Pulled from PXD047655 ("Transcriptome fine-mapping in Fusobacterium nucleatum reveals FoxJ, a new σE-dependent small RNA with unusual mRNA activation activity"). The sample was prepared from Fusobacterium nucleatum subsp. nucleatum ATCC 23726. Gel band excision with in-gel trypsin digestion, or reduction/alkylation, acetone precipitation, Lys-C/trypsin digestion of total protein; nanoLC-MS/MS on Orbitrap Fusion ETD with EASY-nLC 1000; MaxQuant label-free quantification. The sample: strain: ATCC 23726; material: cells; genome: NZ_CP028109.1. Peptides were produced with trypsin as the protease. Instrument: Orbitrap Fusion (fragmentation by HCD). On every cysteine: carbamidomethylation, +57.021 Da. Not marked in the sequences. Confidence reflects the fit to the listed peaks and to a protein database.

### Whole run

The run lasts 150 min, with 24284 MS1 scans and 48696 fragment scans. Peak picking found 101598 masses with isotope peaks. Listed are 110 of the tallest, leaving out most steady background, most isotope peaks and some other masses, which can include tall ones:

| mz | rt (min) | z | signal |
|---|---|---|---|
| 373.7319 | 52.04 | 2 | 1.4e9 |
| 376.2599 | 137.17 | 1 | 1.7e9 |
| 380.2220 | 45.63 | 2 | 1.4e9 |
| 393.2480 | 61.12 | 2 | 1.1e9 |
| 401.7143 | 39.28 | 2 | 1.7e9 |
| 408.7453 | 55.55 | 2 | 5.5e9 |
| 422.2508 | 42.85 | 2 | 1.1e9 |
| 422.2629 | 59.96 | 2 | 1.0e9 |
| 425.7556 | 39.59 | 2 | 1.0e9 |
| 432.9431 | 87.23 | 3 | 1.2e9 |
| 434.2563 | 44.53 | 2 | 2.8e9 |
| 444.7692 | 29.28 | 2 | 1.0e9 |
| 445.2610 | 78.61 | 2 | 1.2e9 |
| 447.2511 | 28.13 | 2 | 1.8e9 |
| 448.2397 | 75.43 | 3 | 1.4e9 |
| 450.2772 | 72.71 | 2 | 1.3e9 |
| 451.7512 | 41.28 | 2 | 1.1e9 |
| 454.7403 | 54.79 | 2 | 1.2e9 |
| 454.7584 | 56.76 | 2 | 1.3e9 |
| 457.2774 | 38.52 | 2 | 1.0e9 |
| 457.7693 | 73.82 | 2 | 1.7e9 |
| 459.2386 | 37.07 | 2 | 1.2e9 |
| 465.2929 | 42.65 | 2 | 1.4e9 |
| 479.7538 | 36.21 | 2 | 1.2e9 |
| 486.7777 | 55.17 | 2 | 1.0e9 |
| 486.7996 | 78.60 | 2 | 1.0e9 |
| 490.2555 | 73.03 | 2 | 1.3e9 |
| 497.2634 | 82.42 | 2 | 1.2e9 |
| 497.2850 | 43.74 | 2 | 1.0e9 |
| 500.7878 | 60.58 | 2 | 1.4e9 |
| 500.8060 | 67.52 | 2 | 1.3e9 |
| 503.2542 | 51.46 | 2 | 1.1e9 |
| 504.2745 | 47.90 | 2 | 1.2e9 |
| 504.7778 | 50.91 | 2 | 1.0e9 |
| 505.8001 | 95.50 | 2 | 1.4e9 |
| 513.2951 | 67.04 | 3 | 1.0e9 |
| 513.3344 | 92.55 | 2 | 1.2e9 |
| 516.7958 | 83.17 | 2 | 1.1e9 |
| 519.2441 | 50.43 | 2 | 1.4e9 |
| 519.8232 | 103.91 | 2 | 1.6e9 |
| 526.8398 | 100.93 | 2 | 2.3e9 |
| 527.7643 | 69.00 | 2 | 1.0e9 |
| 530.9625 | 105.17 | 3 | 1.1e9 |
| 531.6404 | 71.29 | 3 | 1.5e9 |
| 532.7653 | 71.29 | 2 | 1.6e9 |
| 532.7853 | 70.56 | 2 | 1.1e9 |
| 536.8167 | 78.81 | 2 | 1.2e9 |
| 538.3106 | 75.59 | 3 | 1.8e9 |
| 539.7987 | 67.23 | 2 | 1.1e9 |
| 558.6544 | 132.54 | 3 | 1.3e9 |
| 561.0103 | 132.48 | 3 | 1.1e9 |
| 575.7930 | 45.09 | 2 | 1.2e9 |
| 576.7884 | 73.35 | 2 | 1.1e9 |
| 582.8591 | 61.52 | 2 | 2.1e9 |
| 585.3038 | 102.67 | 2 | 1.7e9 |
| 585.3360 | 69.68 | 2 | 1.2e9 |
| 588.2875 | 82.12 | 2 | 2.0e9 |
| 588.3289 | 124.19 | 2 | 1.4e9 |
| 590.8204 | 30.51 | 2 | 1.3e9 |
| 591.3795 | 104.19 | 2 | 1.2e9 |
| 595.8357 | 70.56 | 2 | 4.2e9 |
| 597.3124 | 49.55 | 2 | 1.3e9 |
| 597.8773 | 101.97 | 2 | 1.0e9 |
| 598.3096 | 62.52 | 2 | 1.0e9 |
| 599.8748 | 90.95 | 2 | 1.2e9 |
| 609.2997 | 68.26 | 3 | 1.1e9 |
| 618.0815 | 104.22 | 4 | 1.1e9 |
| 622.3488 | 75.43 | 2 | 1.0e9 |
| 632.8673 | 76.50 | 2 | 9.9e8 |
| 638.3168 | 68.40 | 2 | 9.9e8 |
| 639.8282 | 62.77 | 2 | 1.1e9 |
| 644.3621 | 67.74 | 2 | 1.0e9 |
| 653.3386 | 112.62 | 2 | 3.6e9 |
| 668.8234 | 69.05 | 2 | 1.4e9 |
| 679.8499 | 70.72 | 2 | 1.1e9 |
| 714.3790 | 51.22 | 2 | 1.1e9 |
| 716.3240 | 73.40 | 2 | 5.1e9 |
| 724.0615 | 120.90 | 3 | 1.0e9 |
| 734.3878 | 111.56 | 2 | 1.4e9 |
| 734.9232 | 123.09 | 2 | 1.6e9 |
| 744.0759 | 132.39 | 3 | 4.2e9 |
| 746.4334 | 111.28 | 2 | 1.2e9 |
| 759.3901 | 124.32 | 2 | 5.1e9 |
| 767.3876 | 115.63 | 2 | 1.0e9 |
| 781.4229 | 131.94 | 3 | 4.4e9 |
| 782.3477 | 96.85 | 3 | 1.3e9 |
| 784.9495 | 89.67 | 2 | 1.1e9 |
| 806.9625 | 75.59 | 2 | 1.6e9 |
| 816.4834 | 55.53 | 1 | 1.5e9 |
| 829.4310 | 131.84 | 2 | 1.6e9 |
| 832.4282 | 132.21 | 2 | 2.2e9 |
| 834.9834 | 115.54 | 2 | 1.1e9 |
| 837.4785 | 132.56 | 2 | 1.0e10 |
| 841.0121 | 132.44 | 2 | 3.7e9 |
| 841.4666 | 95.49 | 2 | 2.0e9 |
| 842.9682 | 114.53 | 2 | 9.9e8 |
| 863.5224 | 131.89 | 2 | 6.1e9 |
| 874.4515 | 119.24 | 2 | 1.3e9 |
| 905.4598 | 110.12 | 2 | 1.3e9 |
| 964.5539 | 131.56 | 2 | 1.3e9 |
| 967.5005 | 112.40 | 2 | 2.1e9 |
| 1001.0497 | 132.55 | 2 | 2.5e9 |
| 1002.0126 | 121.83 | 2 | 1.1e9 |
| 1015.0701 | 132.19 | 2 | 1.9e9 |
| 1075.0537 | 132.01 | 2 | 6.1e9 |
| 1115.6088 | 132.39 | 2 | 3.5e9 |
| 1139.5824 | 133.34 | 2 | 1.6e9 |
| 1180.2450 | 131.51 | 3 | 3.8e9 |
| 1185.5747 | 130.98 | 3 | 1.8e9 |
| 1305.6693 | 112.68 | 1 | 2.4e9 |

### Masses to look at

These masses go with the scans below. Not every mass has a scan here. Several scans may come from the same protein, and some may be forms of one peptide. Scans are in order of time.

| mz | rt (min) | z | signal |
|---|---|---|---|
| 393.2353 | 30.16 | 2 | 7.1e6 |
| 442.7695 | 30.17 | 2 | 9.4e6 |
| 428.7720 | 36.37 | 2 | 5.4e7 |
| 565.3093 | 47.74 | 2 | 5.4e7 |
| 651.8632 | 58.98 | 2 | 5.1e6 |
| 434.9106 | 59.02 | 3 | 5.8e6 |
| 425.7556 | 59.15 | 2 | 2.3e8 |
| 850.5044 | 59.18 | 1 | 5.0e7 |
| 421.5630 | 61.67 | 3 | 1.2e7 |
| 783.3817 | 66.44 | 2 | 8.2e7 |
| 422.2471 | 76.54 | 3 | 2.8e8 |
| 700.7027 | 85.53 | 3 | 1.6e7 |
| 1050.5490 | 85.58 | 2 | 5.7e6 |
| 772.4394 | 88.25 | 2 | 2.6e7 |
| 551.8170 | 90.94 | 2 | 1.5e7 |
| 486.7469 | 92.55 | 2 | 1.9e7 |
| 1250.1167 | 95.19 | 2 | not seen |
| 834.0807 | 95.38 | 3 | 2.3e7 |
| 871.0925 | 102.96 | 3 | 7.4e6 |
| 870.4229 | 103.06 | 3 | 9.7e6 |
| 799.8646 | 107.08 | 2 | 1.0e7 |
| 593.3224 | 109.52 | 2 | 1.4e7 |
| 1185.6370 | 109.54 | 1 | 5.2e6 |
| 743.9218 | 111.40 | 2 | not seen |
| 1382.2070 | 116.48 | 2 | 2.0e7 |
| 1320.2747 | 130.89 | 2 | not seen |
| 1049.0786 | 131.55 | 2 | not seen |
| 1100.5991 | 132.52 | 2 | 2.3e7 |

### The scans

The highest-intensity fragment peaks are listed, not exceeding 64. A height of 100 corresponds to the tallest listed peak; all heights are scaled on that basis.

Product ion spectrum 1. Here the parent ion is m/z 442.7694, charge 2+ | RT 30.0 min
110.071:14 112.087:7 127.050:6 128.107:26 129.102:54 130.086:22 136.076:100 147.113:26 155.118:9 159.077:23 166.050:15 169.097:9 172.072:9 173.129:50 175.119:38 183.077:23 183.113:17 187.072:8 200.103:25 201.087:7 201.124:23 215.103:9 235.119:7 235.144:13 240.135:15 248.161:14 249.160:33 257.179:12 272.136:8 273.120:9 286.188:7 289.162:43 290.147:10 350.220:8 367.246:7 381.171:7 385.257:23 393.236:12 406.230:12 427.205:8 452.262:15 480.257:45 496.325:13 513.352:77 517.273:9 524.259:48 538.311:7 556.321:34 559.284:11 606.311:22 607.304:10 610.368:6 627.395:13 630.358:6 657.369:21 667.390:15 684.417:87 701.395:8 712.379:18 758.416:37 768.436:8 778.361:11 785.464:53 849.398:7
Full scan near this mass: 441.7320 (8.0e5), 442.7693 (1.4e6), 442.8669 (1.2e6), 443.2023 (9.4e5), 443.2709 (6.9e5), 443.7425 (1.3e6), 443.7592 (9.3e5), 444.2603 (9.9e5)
Top hit: VTGNPLRK, 0.99
From: UDP-N-acetylglucosamine--N-acetylmuramyl-(pentapeptide) pyrophosphoryl-undecaprenol N-acetylglucosamine transferase (murG, Q8R5N5)
Labelled peaks:
ion	m/z
imm R-NH3	112.087
y1-H2O	129.102
y1-NH3	130.086
y1	147.113
a2	173.129
b2-H2O	183.113
b2	201.124
b3-H2O	240.135
y4²⁺	257.179
int(TGN)	273.120
y2-NH3	286.188
int(PLR)	367.246
y7²⁺	393.236
y4-NH3	496.325
y4	513.352
y5-NH3	610.368
y5	627.395
y6-NH3	667.390
y6	684.417
y7-NH3	768.436
y7	785.464

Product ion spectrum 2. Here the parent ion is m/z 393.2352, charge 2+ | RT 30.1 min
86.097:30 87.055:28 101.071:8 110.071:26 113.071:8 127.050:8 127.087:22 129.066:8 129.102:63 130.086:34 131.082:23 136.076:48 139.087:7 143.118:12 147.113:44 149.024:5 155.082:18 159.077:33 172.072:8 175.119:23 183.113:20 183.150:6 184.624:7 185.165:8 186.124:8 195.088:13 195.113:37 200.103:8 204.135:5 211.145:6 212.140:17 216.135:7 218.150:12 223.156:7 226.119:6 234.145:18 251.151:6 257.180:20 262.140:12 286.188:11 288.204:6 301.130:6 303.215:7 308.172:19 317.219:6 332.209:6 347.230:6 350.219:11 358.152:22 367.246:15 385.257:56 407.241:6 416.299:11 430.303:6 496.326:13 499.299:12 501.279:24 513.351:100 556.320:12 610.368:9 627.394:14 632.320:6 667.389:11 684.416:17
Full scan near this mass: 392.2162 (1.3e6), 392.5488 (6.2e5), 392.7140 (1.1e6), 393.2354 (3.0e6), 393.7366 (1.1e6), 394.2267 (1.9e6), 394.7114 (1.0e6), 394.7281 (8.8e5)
Compared with scan 1, this peptide measures about 99.07 Da lighter. The two peak together, so the shorter may have broken off the longer in the ion source. The peaks in common include scan 1's y1, y4, y4²⁺, y5 and y6.
Top hit: TGNPLRK, 0.99
From: UDP-N-acetylglucosamine--N-acetylmuramyl-(pentapeptide) pyrophosphoryl-undecaprenol N-acetylglucosamine transferase (murG, Q8R5N5)
Labelled peaks:
ion	m/z
imm L/I	86.097
imm N	87.055
y1-H2O	129.102
y1-NH3	130.086
a2	131.082
y1	147.113
b2	159.077
y4²⁺	257.180
y2-NH3	286.188
y2	303.215
int(PLR)	367.246
y3	416.299
y4-NH3	496.326
y4	513.351
y5-NH3	610.368
y5	627.394
y6-NH3	667.389
y6	684.416

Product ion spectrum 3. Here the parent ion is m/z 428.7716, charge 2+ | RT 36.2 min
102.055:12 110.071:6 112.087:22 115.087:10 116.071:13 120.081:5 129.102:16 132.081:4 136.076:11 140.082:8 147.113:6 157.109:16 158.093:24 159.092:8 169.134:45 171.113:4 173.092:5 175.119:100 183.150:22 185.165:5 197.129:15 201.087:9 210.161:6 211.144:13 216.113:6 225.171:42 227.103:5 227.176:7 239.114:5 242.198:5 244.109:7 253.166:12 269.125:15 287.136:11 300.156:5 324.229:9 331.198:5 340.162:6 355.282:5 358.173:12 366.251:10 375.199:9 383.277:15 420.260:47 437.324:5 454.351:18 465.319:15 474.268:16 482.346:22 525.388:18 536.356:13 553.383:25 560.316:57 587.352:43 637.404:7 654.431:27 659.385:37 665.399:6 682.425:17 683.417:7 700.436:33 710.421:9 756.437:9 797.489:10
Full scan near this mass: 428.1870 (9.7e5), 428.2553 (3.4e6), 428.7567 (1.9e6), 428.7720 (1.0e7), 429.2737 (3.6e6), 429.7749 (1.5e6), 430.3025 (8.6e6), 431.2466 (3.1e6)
Top hit: RILVAER, 0.99
From: Small ribosomal subunit protein bS20 (rpsT, Q8RHW1)
Labelled peaks:
ion	m/z
imm E	102.055
imm R-NH3	112.087
y1-H2O	157.109
y1-NH3	158.093
int(VA)	171.113
int(AE-CO)	173.092
y1	175.119
int(AE)	201.087
int(IL)	227.176
a2	242.198
b2-NH3	253.166
y2-NH3	287.136
int(VAE)	300.156
a3	355.282
y3-NH3	358.173
b3-NH3	366.251
y3	375.199
b3	383.277
precursor-NH3²⁺	420.260
a4	454.351
b4-NH3	465.319
y4	474.268
b4	482.346
a5	525.388
b5-NH3	536.356
b5	553.383
y5	587.352
a6	654.431
b6-NH3	665.399
b6	682.425
y6	700.436

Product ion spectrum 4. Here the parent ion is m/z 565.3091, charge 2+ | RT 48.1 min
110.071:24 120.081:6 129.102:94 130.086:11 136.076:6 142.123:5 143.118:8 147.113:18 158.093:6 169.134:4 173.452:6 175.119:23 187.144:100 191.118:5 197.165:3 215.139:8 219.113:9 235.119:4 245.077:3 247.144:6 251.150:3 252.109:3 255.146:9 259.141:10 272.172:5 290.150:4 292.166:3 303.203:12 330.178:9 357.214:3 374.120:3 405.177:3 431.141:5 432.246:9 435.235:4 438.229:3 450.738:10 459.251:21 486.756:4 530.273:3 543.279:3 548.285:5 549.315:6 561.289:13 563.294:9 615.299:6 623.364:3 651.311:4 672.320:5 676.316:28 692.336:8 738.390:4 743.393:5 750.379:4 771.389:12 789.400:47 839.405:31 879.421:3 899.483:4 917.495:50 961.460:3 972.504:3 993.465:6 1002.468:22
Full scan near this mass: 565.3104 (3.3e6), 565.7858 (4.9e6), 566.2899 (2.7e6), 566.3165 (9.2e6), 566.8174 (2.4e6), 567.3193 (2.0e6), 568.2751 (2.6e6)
Top hit: no peptide assigned
Some peaks fit a peptide that may have been co-isolated: KYFEQYPR, 2+, precursor 565.79. Ions: y1 175.119, y2 272.172, b2 292.166, y3 435.235, y4 563.294, y5 692.336, y6 839.405, y7 1002.468

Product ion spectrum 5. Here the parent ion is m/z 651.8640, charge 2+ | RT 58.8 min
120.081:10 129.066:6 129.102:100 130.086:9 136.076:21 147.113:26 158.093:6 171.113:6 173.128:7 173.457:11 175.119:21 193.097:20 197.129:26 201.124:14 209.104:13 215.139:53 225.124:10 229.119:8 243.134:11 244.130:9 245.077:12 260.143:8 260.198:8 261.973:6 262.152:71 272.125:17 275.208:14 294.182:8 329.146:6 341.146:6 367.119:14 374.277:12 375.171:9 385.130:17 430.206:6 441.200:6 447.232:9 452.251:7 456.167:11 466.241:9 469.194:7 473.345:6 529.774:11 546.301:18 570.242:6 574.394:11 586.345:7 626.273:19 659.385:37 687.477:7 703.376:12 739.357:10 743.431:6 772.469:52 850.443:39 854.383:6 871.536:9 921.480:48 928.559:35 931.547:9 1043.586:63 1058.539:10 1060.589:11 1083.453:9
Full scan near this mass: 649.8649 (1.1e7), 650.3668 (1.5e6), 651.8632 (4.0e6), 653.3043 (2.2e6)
Top hit: MKDGVILVNTGR, 0.99
From: 2-hydroxyacid dehydrogenase (FN0511, Q8RG11)
Labelled peaks:
ion	m/z
y1-NH3	158.093
y1	175.119
b2	260.143
int(DGV)	272.125
b3	375.171
y4-NH3	430.206
y4	447.232
y5	546.301
y11²⁺	586.345
y6	659.385
y7	772.469
y8	871.536
y9	928.559
y10	1043.586

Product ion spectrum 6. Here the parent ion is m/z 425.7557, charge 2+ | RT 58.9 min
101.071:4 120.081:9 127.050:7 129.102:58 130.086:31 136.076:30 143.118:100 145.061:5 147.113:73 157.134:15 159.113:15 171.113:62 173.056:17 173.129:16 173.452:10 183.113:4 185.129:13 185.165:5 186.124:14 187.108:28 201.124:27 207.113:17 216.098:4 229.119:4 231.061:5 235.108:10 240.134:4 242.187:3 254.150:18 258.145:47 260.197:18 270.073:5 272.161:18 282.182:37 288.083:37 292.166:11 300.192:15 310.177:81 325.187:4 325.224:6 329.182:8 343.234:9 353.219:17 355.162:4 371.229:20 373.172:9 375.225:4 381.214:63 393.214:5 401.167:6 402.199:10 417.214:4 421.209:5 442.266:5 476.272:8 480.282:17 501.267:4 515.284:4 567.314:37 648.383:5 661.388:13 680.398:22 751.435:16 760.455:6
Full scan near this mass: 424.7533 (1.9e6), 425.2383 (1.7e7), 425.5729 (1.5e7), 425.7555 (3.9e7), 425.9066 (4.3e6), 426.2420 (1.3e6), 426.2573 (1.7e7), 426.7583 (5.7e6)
Top hit: VALSVAYK, 0.99
From: Small ribosomal subunit protein bS20 (rpsT, Q8RHW1)
Labelled peaks:
ion	m/z
y1-H2O	129.102
y1-NH3	130.086
imm Y	136.076
a2	143.118
y1	147.113
int(AL-CO)	157.134
int(SV-CO)	159.113
b2	171.113
int(LS-CO)	173.129
int(LS-H2O)	183.113
int(AL)	185.129
int(SV)	187.108
int(LS)	201.124
int(AY-CO)	207.113
int(AY)	235.108
int(SVA-H2O)	240.134
int(ALS-H2O)	254.150
int(SVA)	258.145
int(ALS)	272.161
int(LSV-H2O)	282.182
y2-H2O	292.166
int(LSV)	300.192
y2	310.177
a4	343.234
b4-H2O	353.219
b4	371.229
y3	381.214
int(SVAY)	421.209
y4	480.282
y5	567.314
y6	680.398
y7	751.435

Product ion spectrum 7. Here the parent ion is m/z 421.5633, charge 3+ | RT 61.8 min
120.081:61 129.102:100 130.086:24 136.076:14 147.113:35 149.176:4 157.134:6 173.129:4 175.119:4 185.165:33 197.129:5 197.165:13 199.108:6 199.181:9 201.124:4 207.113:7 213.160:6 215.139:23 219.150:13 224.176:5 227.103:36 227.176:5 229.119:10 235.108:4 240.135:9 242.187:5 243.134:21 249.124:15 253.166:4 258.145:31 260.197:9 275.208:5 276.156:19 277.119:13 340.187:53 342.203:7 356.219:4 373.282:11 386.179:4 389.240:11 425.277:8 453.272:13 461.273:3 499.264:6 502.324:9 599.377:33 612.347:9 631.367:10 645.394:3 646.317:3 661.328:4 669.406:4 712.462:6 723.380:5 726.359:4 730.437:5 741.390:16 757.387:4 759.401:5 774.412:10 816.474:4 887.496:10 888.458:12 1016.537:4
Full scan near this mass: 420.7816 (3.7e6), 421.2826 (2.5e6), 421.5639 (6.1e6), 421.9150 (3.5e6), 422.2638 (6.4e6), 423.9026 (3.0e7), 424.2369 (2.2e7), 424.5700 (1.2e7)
Top hit: VFEIIRNDEK, 0.99
From: UDP-N-acetylglucosamine--N-acetylmuramyl-(pentapeptide) pyrophosphoryl-undecaprenol N-acetylglucosamine transferase (murG, Q8R5N5)
Labelled peaks:
ion	m/z
imm F	120.081
y1-H2O	129.102
y1-NH3	130.086
y1	147.113
a2	219.150
y2-H2O	258.145
y2	276.156
int(EII)	356.219
int(RND)	386.179
int(IRND)	499.264
y5	661.328
y6-NH3	757.387
y6	774.412
y7	887.496
y8	1016.537

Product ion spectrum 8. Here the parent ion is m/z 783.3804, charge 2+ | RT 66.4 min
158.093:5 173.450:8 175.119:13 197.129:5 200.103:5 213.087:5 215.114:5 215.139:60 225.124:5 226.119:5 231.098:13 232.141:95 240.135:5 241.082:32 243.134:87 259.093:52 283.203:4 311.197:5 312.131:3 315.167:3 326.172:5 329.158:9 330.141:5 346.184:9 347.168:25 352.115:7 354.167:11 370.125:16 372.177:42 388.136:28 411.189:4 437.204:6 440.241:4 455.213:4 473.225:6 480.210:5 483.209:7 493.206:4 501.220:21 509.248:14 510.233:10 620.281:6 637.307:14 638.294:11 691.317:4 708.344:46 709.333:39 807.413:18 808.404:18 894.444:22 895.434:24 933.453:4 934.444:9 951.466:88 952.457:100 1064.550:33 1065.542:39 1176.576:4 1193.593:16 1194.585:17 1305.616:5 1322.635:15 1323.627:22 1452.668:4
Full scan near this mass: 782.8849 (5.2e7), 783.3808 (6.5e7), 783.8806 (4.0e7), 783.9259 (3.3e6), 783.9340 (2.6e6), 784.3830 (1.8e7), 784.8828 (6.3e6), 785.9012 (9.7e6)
Top hit: unidentified
Some peaks fit a peptide that may have been co-isolated: IEEELGSVAQYNGR, 2+, precursor 782.88. Ions: y1 175.119, y2 232.141, b2 243.134, y3 346.184, b3 372.177, b4 501.220, y4 509.248, y5 637.307, y6 708.344, y7 807.413, y8 894.444, y9 951.466, y10 1064.550, y11 1193.593, y12 1322.635

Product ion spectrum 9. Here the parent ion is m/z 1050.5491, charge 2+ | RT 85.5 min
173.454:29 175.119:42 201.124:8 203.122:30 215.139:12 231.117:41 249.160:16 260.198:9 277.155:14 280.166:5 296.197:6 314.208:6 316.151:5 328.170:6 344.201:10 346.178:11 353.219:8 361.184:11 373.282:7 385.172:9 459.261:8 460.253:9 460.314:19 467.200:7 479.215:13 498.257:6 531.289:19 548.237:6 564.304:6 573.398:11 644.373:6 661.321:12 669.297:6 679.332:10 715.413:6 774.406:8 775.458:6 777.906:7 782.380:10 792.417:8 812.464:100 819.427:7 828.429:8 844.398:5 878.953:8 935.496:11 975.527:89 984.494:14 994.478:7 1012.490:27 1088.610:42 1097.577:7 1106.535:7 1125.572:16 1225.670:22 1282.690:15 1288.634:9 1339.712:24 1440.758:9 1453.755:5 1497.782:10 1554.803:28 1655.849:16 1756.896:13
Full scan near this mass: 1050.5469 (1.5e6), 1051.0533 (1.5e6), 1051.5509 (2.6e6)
Top hit: VMLTTGGTGGHIYPALAVADR, 0.99
From: UDP-N-acetylglucosamine--N-acetylmuramyl-(pentapeptide) pyrophosphoryl-undecaprenol N-acetylglucosamine transferase (murG, Q8R5N5)
Labelled peaks:
ion	m/z
y1	175.119
a2	203.122
int(LT)	215.139
b2	231.117
int(IY-CO)	249.160
int(IY)	277.155
int(MLT-H2O)	328.170
b3	344.201
int(MLT)	346.178
int(PALA)	353.219
y3	361.184
y4	460.253
y5	531.289
y6	644.373
y7	715.413
y16²⁺	777.906
y8	812.464
y17-H2O²⁺	819.427
y17²⁺	828.429
y18²⁺	878.953
y19²⁺	935.496
y9	975.527
a11	984.494
b11-H2O	994.478
b11	1012.490
y10	1088.610
a12	1097.577
b12	1125.572
y11	1225.670
y12	1282.690
b13	1288.634
y13	1339.712
y14	1440.758
y15	1497.782
y16	1554.803
y17	1655.849
y18	1756.896

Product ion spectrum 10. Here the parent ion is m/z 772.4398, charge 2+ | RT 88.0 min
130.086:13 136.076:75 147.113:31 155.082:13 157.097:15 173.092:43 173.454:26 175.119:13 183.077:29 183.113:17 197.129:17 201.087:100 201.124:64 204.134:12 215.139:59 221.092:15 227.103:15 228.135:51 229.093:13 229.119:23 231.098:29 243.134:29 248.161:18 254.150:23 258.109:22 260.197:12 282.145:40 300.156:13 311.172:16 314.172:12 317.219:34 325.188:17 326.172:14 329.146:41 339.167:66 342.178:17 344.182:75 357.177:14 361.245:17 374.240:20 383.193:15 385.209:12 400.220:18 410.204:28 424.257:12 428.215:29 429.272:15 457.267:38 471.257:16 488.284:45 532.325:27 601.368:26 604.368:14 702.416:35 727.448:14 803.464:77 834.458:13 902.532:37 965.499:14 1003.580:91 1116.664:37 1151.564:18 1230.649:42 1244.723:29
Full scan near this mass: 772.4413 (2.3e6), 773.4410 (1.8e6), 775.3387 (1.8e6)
Top hit: EAVGAITVTTLNNIK, 0.99
From: 2-hydroxyacid dehydrogenase (FN0511, Q8RG11)
Labelled peaks:
ion	m/z
y1-NH3	130.086
y1	147.113
int(VG)	157.097
a2	173.092
b2-H2O	183.077
int(TV-H2O)	183.113
int(IT-H2O)	197.129
b2	201.087
int(TV)	201.124
int(IT)	215.139
int(LN)	228.135
int(NN)	229.093
y2	260.197
b3-H2O	282.145
b3	300.156
b4-H2O	339.167
int(LNN)	342.178
b4	357.177
y3	374.240
a5	400.220
b5-H2O	410.204
b5	428.215
y4-NH3	471.257
y4	488.284
y5	601.368
y6	702.416
y7	803.464
y8	902.532
y9	1003.580
y10	1116.664
y12	1244.723

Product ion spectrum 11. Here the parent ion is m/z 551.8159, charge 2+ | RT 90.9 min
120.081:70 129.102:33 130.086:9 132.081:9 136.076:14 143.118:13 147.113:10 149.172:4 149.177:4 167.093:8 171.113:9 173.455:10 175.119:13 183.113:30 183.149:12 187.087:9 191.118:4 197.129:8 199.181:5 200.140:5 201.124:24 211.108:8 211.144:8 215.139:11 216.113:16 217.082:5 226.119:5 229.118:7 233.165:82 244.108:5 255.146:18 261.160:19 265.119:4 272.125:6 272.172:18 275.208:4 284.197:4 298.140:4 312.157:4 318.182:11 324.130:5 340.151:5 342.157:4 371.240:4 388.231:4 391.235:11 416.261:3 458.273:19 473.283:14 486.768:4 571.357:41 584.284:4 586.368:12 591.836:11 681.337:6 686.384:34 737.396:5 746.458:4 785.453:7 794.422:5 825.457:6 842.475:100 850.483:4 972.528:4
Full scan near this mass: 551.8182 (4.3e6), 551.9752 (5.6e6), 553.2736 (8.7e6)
Top hit: FIGVDISVPR, 0.99
From: UDP-N-acetylglucosamine--N-acetylmuramyl-(pentapeptide) pyrophosphoryl-undecaprenol N-acetylglucosamine transferase (murG, Q8R5N5)
Labelled peaks:
ion	m/z
imm F	120.081
int(IG-CO)	143.118
int(IG)	171.113
y1	175.119
int(IS-H2O)	183.113
int(VP)	197.129
int(IS)	201.124
int(DI)	229.118
a2	233.165
y2-NH3	255.146
b2	261.160
int(GVD)	272.125
y2	272.172
b3	318.182
y3	371.240
y4	458.273
y5	571.357
y6	686.384
y7	785.453
y8	842.475

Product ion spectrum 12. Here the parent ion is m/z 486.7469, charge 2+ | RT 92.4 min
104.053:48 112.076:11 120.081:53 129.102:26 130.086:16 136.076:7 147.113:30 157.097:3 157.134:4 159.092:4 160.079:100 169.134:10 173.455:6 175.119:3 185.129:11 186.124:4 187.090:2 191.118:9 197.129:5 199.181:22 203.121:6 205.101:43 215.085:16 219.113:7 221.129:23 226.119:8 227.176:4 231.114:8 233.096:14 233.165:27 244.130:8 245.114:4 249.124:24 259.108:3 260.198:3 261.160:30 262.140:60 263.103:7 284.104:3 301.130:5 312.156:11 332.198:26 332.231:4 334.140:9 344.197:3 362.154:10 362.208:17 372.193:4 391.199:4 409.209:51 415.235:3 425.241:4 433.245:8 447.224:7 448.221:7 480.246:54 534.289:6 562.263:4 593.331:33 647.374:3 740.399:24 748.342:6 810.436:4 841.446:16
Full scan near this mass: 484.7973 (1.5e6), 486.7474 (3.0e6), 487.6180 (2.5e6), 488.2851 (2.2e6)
Top hit: MTFLAFDK, 0.99
From: UDP-N-acetylglucosamine--N-acetylmuramyl-(pentapeptide) pyrophosphoryl-undecaprenol N-acetylglucosamine transferase (murG, Q8R5N5)
Labelled peaks:
ion	m/z
imm M	104.053
imm F	120.081
y1-H2O	129.102
y1-NH3	130.086
y1	147.113
int(LA-CO)	157.134
int(LA)	185.129
int(AF-CO)	191.118
a2	205.101
b2-H2O	215.085
int(AF)	219.113
int(TF-CO)	221.129
int(TF-H2O)	231.114
b2	233.096
int(FL-CO)	233.165
y2-H2O	244.130
y2-NH3	245.114
int(TF)	249.124
int(FL)	261.160
y2	262.140
int(FD)	263.103
int(FLA)	332.198
int(AFD)	334.140
int(TFL-H2O)	344.197
b3-H2O	362.154
int(TFL)	362.208
y3-H2O	391.199
y3	409.209
int(TFLA)	433.245
int(LAFD)	447.224
y4	480.246
y5	593.331
y6	740.399
y7	841.446

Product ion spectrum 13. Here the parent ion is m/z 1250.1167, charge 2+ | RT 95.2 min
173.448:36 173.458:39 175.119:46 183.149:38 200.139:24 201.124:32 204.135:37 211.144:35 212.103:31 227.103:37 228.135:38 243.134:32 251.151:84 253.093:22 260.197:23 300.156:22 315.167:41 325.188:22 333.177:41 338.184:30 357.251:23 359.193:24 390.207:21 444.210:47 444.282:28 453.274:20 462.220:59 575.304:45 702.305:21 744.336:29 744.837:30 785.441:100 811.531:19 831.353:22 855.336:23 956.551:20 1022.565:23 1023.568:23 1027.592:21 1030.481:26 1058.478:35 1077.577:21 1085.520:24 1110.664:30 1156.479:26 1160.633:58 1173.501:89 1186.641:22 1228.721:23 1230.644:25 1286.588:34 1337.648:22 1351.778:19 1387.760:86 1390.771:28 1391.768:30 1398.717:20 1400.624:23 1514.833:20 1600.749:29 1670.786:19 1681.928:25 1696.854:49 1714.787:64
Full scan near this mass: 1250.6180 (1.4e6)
Top hit: RAESEEENIDLNSLNPLIEEGK, 0.99
From: Probable septum site-determining protein MinC (minC, Q8RGV2)
Labelled peaks:
ion	m/z
y2	204.135
y3-H2O	315.167
int(LNP)	325.188
y3	333.177
y4-H2O	444.210
int(PLIE)	453.274
y4	462.220
y5	575.304
b6	702.305
b13²⁺	744.336
b13²⁺ 13C	744.837
y7	785.441
b7	831.353
a9	1030.481
b9	1058.478
b10-NH3	1156.479
b10	1173.501
b11	1286.588
b12	1400.624
b14	1600.749
b15	1714.787

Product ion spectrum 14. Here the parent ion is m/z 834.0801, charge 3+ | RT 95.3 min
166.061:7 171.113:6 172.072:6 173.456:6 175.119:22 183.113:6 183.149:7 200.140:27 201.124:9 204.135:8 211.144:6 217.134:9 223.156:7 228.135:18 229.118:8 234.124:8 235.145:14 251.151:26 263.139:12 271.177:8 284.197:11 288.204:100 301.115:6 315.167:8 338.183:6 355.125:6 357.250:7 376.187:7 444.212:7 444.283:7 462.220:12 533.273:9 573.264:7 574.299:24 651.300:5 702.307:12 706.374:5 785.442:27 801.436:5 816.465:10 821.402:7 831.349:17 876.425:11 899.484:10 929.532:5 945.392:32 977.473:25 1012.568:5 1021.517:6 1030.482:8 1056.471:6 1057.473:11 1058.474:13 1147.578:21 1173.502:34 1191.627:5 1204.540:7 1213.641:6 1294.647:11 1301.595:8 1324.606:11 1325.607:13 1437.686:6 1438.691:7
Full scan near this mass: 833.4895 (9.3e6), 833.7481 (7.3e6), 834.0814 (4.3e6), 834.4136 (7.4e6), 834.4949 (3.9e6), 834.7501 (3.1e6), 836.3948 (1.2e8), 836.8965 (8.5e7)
Top hit: RAESEEENIDLNSLNPLIEEGK selected as M+1, 0.99
From: Probable septum site-determining protein MinC (minC, Q8RGV2)
Labelled peaks:
ion	m/z
y2	204.135
y3-H2O	315.167
y4-H2O	444.212
y4	462.220
b5	573.264
b6	702.307
y7	785.442
b7	831.349
y8	899.484
b8	945.392
y9	1012.568
a9	1030.482
b9	1058.474
b10	1173.502
y11	1213.641

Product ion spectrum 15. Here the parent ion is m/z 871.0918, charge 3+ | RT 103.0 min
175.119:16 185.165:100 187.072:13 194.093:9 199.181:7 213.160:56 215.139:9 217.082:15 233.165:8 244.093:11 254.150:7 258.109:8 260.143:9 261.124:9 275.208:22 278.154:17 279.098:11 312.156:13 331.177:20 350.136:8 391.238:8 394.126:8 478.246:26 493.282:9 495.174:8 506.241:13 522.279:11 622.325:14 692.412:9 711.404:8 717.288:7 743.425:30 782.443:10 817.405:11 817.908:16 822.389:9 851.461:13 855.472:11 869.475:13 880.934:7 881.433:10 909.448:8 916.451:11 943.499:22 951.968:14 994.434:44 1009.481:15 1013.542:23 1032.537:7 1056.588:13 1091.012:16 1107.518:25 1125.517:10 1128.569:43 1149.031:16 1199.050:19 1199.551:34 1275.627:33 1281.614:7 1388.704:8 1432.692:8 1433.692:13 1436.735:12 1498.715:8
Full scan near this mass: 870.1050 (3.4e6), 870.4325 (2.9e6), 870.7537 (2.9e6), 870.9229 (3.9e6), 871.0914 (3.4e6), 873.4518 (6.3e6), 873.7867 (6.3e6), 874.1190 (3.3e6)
Top hit: VLTDYDAAYVFTRDELDESMKK selected as M+2, 0.90
From: a variant or close relative of UDP-N-acetylglucosamine--N-acetylmuramyl-(pentapeptide) pyrophosphoryl-undecaprenol N-acetylglucosamine transferase (murG, Q8R5N5)
Labelled peaks:
ion	m/z
a2	185.165
b2	213.160
int(DAA)	258.109
y2	275.208
int(YDA)	350.136
int(DYD)	394.126
y4	493.282
int(TDYD)	495.174
y5	622.325
y14²⁺	880.934
y14²⁺ 13C	881.433
y15²⁺	916.451
y16²⁺	951.968
y17²⁺	1009.481
y18²⁺	1091.012
y20²⁺	1199.050
y20²⁺ 13C	1199.551
y12	1498.715

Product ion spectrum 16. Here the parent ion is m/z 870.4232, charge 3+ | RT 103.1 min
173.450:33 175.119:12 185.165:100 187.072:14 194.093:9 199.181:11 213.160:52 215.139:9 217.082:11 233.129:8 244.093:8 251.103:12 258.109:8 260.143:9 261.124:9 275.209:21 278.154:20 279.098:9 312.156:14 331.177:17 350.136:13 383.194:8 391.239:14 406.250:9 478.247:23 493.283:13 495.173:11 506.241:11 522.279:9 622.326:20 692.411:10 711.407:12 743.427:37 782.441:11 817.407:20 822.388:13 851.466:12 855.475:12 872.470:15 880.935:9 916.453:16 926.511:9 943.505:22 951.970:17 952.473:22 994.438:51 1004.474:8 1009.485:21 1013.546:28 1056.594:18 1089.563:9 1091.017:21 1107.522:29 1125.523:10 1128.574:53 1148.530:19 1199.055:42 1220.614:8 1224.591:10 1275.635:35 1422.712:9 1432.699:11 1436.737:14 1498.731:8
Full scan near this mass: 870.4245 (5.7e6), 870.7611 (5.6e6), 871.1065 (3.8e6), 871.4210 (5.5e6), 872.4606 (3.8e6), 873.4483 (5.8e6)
Top hit: VLTDYDAAYVFTRDELDESMKK, 0.99
From: a variant or close relative of UDP-N-acetylglucosamine--N-acetylmuramyl-(pentapeptide) pyrophosphoryl-undecaprenol N-acetylglucosamine transferase (murG, Q8R5N5)
Labelled peaks:
ion	m/z
a2	185.165
b2	213.160
int(DAA)	258.109
y2	275.209
int(YDA)	350.136
y3	406.250
y4	493.283
int(TDYD)	495.173
y5	622.326
y14²⁺	880.935
y15²⁺	916.453
y16²⁺	951.970
y16²⁺ 13C	952.473
y17²⁺	1009.485
y18²⁺	1091.017
y19²⁺	1148.530
y20²⁺	1199.055
y12	1498.731
Likely also present: GTIKPDVASYGGELLLGDNGEMIMK, 3+, precursor 870.10. Ions: y2 278.154, y3 391.239, y4 522.279, b7 711.407, b8 782.441, y7 822.388, y9 994.438, b11 1089.563, y10 1107.522, y11 1220.614, b13 1275.635

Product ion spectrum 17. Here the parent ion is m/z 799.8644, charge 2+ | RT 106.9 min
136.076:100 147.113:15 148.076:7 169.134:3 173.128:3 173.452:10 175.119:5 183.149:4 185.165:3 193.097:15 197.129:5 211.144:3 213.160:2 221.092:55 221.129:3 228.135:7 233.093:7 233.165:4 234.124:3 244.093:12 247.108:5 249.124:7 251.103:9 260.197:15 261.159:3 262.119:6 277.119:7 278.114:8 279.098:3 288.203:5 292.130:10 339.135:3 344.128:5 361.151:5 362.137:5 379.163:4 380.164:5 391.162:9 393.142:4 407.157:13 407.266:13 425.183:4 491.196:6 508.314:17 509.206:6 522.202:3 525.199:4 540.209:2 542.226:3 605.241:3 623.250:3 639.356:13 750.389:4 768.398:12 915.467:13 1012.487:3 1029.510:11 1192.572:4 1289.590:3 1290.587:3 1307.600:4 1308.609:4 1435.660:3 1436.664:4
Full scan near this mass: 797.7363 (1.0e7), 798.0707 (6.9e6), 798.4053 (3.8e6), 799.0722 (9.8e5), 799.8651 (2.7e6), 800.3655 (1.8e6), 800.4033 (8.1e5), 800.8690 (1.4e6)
Top hit: YGADYNFEMTFLK, 0.99
From: 2-hydroxyacid dehydrogenase (FN0511, Q8RG11)
Labelled peaks:
ion	m/z
imm Y	136.076
y1	147.113
a2	193.097
b2	221.092
int(TF-CO)	221.129
int(FL-CO)	233.165
int(NF-CO)	234.124
int(GAD)	244.093
int(TF)	249.124
int(DY-CO)	251.103
y2	260.197
int(FL)	261.159
int(NF)	262.119
int(FE)	277.119
int(YN)	278.114
int(DY)	279.098
b3	292.130
int(EMT-H2O)	344.128
int(EMT)	362.137
a4	379.163
int(MTF)	380.164
int(NFE)	391.162
int(DYN)	393.142
b4	407.157
y3	407.266
int(YNF)	425.183
y4	508.314
int(FEMT)	509.206
int(NFEM)	522.202
int(DYNF)	540.209
y5	639.356
y6-H2O	750.389
y6	768.398
y7	915.467
y8-NH3	1012.487
y8	1029.510
y9	1192.572
y10-H2O	1289.590
y10-H2O 13C	1290.587
y10	1307.600
y10 13C	1308.609
y12	1435.660
y12 13C	1436.664

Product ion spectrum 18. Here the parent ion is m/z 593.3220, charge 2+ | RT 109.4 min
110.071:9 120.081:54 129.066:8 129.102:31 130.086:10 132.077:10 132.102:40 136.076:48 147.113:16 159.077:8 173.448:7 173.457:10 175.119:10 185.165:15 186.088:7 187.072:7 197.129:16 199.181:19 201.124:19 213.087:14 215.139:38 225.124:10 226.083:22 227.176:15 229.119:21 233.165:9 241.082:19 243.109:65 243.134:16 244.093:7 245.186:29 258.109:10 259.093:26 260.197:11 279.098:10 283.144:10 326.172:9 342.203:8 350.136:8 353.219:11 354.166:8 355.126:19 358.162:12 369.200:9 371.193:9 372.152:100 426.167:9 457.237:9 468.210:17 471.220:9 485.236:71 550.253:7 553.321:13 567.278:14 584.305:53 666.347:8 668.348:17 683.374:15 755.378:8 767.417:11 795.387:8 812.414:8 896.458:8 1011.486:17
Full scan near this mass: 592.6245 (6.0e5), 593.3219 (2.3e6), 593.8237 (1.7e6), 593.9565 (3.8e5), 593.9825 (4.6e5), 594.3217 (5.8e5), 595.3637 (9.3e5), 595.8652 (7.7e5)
Top hit: NQEIVVEELI, 0.99
From: Probable septum site-determining protein MinC (minC, Q8RGV2)
Labelled peaks:
ion	m/z
y1	132.102
int(VE-CO)	201.124
int(EI-CO)	215.139
int(EI-H2O)	225.124
b2-NH3	226.083
y2-H2O	227.176
int(VE)	229.119
int(EE-H2O)	241.082
b2	243.109
int(EI)	243.134
y2	245.186
int(QE)	258.109
int(EE)	259.093
int(EIV)	342.203
b3-NH3	355.126
int(VEE)	358.162
int(QEI)	371.193
b3	372.152
b4-NH3	468.210
b4	485.236
b5-NH3	567.278
b5	584.305
b6-NH3	666.347
b6	683.374
b7-NH3	795.387
b7	812.414

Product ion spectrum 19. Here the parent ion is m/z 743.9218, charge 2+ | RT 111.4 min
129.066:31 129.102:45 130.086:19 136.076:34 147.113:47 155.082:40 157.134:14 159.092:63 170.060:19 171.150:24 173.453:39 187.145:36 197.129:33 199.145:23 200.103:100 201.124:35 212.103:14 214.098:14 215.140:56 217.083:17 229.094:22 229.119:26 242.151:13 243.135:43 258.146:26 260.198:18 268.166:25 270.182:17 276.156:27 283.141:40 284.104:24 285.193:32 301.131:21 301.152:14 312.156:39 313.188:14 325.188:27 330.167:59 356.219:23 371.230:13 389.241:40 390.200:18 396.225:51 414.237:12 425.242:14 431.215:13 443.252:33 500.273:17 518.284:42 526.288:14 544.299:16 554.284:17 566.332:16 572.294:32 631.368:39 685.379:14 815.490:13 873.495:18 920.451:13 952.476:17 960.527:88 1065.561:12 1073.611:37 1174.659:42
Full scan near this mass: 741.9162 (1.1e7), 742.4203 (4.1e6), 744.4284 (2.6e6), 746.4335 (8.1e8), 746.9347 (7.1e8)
Top hit: AGALTISEIIELEK, 0.99
From: UDP-N-acetylglucosamine--N-acetylmuramyl-(pentapeptide) pyrophosphoryl-undecaprenol N-acetylglucosamine transferase (murG, Q8R5N5)
Labelled peaks:
ion	m/z
b2	129.066
y1-H2O	129.102
y1-NH3	130.086
y1	147.113
b3	200.103
int(GAL)	242.151
y2-H2O	258.146
y2	276.156
a4	285.193
int(ISE-H2O)	312.156
b4	313.188
int(ISE)	330.167
int(EII)	356.219
y3-H2O	371.230
y3	389.241
b5-H2O	396.225
b5	414.237
int(TISE)	431.215
int(ISEI)	443.252
y4-H2O	500.273
y4	518.284
y5	631.368
y7	873.495
y8	960.527
y9	1073.611
y10	1174.659

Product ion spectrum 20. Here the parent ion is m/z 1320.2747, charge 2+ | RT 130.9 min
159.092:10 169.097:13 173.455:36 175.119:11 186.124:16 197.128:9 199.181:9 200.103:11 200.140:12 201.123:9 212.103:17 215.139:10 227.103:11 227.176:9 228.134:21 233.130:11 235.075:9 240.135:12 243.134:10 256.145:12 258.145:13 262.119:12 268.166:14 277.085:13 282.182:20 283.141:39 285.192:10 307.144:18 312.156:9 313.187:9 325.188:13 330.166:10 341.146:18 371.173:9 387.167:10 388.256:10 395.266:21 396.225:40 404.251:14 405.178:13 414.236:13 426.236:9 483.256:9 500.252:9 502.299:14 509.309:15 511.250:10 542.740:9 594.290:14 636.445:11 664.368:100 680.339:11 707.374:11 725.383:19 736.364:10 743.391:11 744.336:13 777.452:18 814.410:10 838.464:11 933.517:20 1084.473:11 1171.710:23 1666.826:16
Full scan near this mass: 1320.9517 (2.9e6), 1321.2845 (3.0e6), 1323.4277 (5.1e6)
Against scan 19, this peptide measures about 1152.71 Da heavier. Shared peaks include that scan's b3, b4 and b5.
Top hit: AGALTISEIIELEKPAIIIPYGSIK, 0.90
From: UDP-N-acetylglucosamine--N-acetylmuramyl-(pentapeptide) pyrophosphoryl-undecaprenol N-acetylglucosamine transferase (murG, Q8R5N5)
Labelled peaks:
ion	m/z
b3	200.103
int(GSI-H2O)	240.135
int(GSI)	258.145
int(PAI)	282.182
a4	285.192
int(ISE-H2O)	312.156
b4	313.187
int(ISE)	330.166
int(PAII)	395.266
b5-H2O	396.225
y4	404.251
int(PYGS)	405.178
b5	414.236
int(EKPA)	426.236
b6-H2O	509.309
y6	664.368
b8-H2O	725.383
b8	743.391
y7	777.452
b9-H2O	838.464
y11	1171.710

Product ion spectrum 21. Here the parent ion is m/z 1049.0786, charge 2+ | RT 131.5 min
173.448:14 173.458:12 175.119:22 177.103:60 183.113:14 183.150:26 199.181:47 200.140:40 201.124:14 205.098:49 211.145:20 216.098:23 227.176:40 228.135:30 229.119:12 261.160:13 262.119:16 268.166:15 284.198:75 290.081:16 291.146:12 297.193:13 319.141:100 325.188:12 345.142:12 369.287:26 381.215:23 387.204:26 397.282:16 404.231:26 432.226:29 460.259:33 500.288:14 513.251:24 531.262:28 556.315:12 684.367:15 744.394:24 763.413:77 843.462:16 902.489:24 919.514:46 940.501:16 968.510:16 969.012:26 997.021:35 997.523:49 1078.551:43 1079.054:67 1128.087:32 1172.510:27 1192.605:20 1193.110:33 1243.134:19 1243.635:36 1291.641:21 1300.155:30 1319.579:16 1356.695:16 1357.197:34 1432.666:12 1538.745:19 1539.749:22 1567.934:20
Top hit: LIGIITDNSDIVVSYIFSK, 0.90
From: Probable septum site-determining protein MinC (minC, Q8RGV2)
Labelled peaks:
ion	m/z
a2	199.181
b2	227.176
b3	284.198
a4	369.287
y3	381.215
b4	397.282
y6	744.394
y7	843.462

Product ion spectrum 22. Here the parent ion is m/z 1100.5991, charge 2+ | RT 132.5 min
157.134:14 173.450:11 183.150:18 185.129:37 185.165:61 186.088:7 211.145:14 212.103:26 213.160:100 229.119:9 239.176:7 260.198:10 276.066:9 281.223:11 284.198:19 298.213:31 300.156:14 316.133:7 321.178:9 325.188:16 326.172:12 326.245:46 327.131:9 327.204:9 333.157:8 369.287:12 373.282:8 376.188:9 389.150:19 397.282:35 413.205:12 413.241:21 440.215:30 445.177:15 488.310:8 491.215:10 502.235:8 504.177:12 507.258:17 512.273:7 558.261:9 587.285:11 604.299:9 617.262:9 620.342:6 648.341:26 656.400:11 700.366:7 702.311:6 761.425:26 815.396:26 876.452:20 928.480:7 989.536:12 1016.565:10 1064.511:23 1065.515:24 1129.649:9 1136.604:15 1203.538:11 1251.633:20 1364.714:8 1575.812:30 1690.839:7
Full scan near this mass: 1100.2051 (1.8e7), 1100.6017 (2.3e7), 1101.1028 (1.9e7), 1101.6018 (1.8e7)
Top hit: LVIALDPNIDFLDICDILK, 0.98
From: Probable septum site-determining protein MinC (minC, Q8RGV2)
Labelled peaks:
ion	m/z
int(IA-CO)	157.134
int(IA)	185.129
a2	185.165
int(PN)	212.103
b2	213.160
int(LD)	229.119
y2	260.198
int(CD)	276.066
int(VIA)	284.198
int(IAL)	298.213
int(ALD)	300.156
int(PNI)	325.188
int(LDP)	326.172
b3	326.245
int(DPN)	327.131
a4	369.287
y3	373.282
int(IDF)	376.188
int(DIC)	389.150
b4	397.282
int(IALD)	413.241
int(LDPN)	440.215
y4	488.310
int(DFLD)	491.215
int(LDIC)	502.235
int(DICD)	504.177
int(PNIDF)	587.285
y5	648.341
int(PNIDFL)	700.366
y6	761.425
y7	876.452
y8	989.536
y9	1136.604
y10	1251.633
y11	1364.714
y13	1575.812
y14	1690.839

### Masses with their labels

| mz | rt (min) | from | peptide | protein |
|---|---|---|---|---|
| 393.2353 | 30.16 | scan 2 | TGNPLRK | murG |
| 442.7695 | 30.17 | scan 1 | VTGNPLRK | murG |
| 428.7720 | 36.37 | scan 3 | RILVAER | rpsT |
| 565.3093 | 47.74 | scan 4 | no label | - |
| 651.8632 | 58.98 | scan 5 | MKDGVILVNTGR | 2-hydroxyacid dehydrogenase (Q8RG11) |
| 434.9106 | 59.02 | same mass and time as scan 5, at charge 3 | MKDGVILVNTGR | 2-hydroxyacid dehydrogenase (Q8RG11) |
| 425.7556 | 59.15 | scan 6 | VALSVAYK | rpsT |
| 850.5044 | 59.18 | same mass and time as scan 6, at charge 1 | VALSVAYK | rpsT |
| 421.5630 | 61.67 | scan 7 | VFEIIRNDEK | murG |
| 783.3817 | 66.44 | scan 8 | no label | - |
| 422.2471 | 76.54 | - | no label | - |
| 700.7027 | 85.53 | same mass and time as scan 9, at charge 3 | VMLTTGGTGGHIYPALAVADR | murG |
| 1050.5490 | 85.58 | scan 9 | VMLTTGGTGGHIYPALAVADR | murG |
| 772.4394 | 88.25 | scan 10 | EAVGAITVTTLNNIK | 2-hydroxyacid dehydrogenase (Q8RG11) |
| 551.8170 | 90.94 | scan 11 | FIGVDISVPR | murG |
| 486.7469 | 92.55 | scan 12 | MTFLAFDK | murG |
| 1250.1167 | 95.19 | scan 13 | RAESEEENIDLNSLNPLIEEGK | minC |
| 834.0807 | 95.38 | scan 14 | RAESEEENIDLNSLNPLIEEGK selected as M+1 | minC |
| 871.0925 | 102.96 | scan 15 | VLTDYDAAYVFTRDELDESMKK selected as M+2 | a variant or close relative of murG |
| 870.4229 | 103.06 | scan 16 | VLTDYDAAYVFTRDELDESMKK | a variant or close relative of murG |
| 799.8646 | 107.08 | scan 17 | YGADYNFEMTFLK | 2-hydroxyacid dehydrogenase (Q8RG11) |
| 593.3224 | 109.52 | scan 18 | NQEIVVEELI | minC |
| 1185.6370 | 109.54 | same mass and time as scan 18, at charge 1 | NQEIVVEELI | minC |
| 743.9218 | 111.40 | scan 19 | AGALTISEIIELEK | murG |
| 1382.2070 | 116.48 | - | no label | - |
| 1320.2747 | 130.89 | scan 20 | AGALTISEIIELEKPAIIIPYGSIK | murG |
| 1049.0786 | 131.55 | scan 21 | LIGIITDNSDIVVSYIFSK | minC |
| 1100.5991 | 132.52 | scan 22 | LVIALDPNIDFLDICDILK | minC |

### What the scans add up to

- Scans 1, 2, 7, 9, 11, 12, 15, 16, 19 and 20: 9 peptides of UDP-N-acetylglucosamine--N-acetylmuramyl-(pentapeptide) pyrophosphoryl-undecaprenol N-acetylglucosamine transferase (murG, Q8R5N5) or of its close relatives.
- Scans 3 and 6: 2 peptides of Small ribosomal subunit protein bS20 (rpsT, Q8RHW1). These scans cover residues 10-16 and 49-56 of its 90 residues.
- Scans 5, 10 and 17: 3 peptides of 2-hydroxyacid dehydrogenase (FN0511, Q8RG11). These scans cover residues 22-34, 226-237 and 305-319 of its 335 residues.
- Scans 13, 14, 18, 21 and 22: 4 peptides of Probable septum site-determining protein MinC (minC, Q8RGV2). These scans cover residues 14-32, 64-104 and 207-216 of its 216 residues.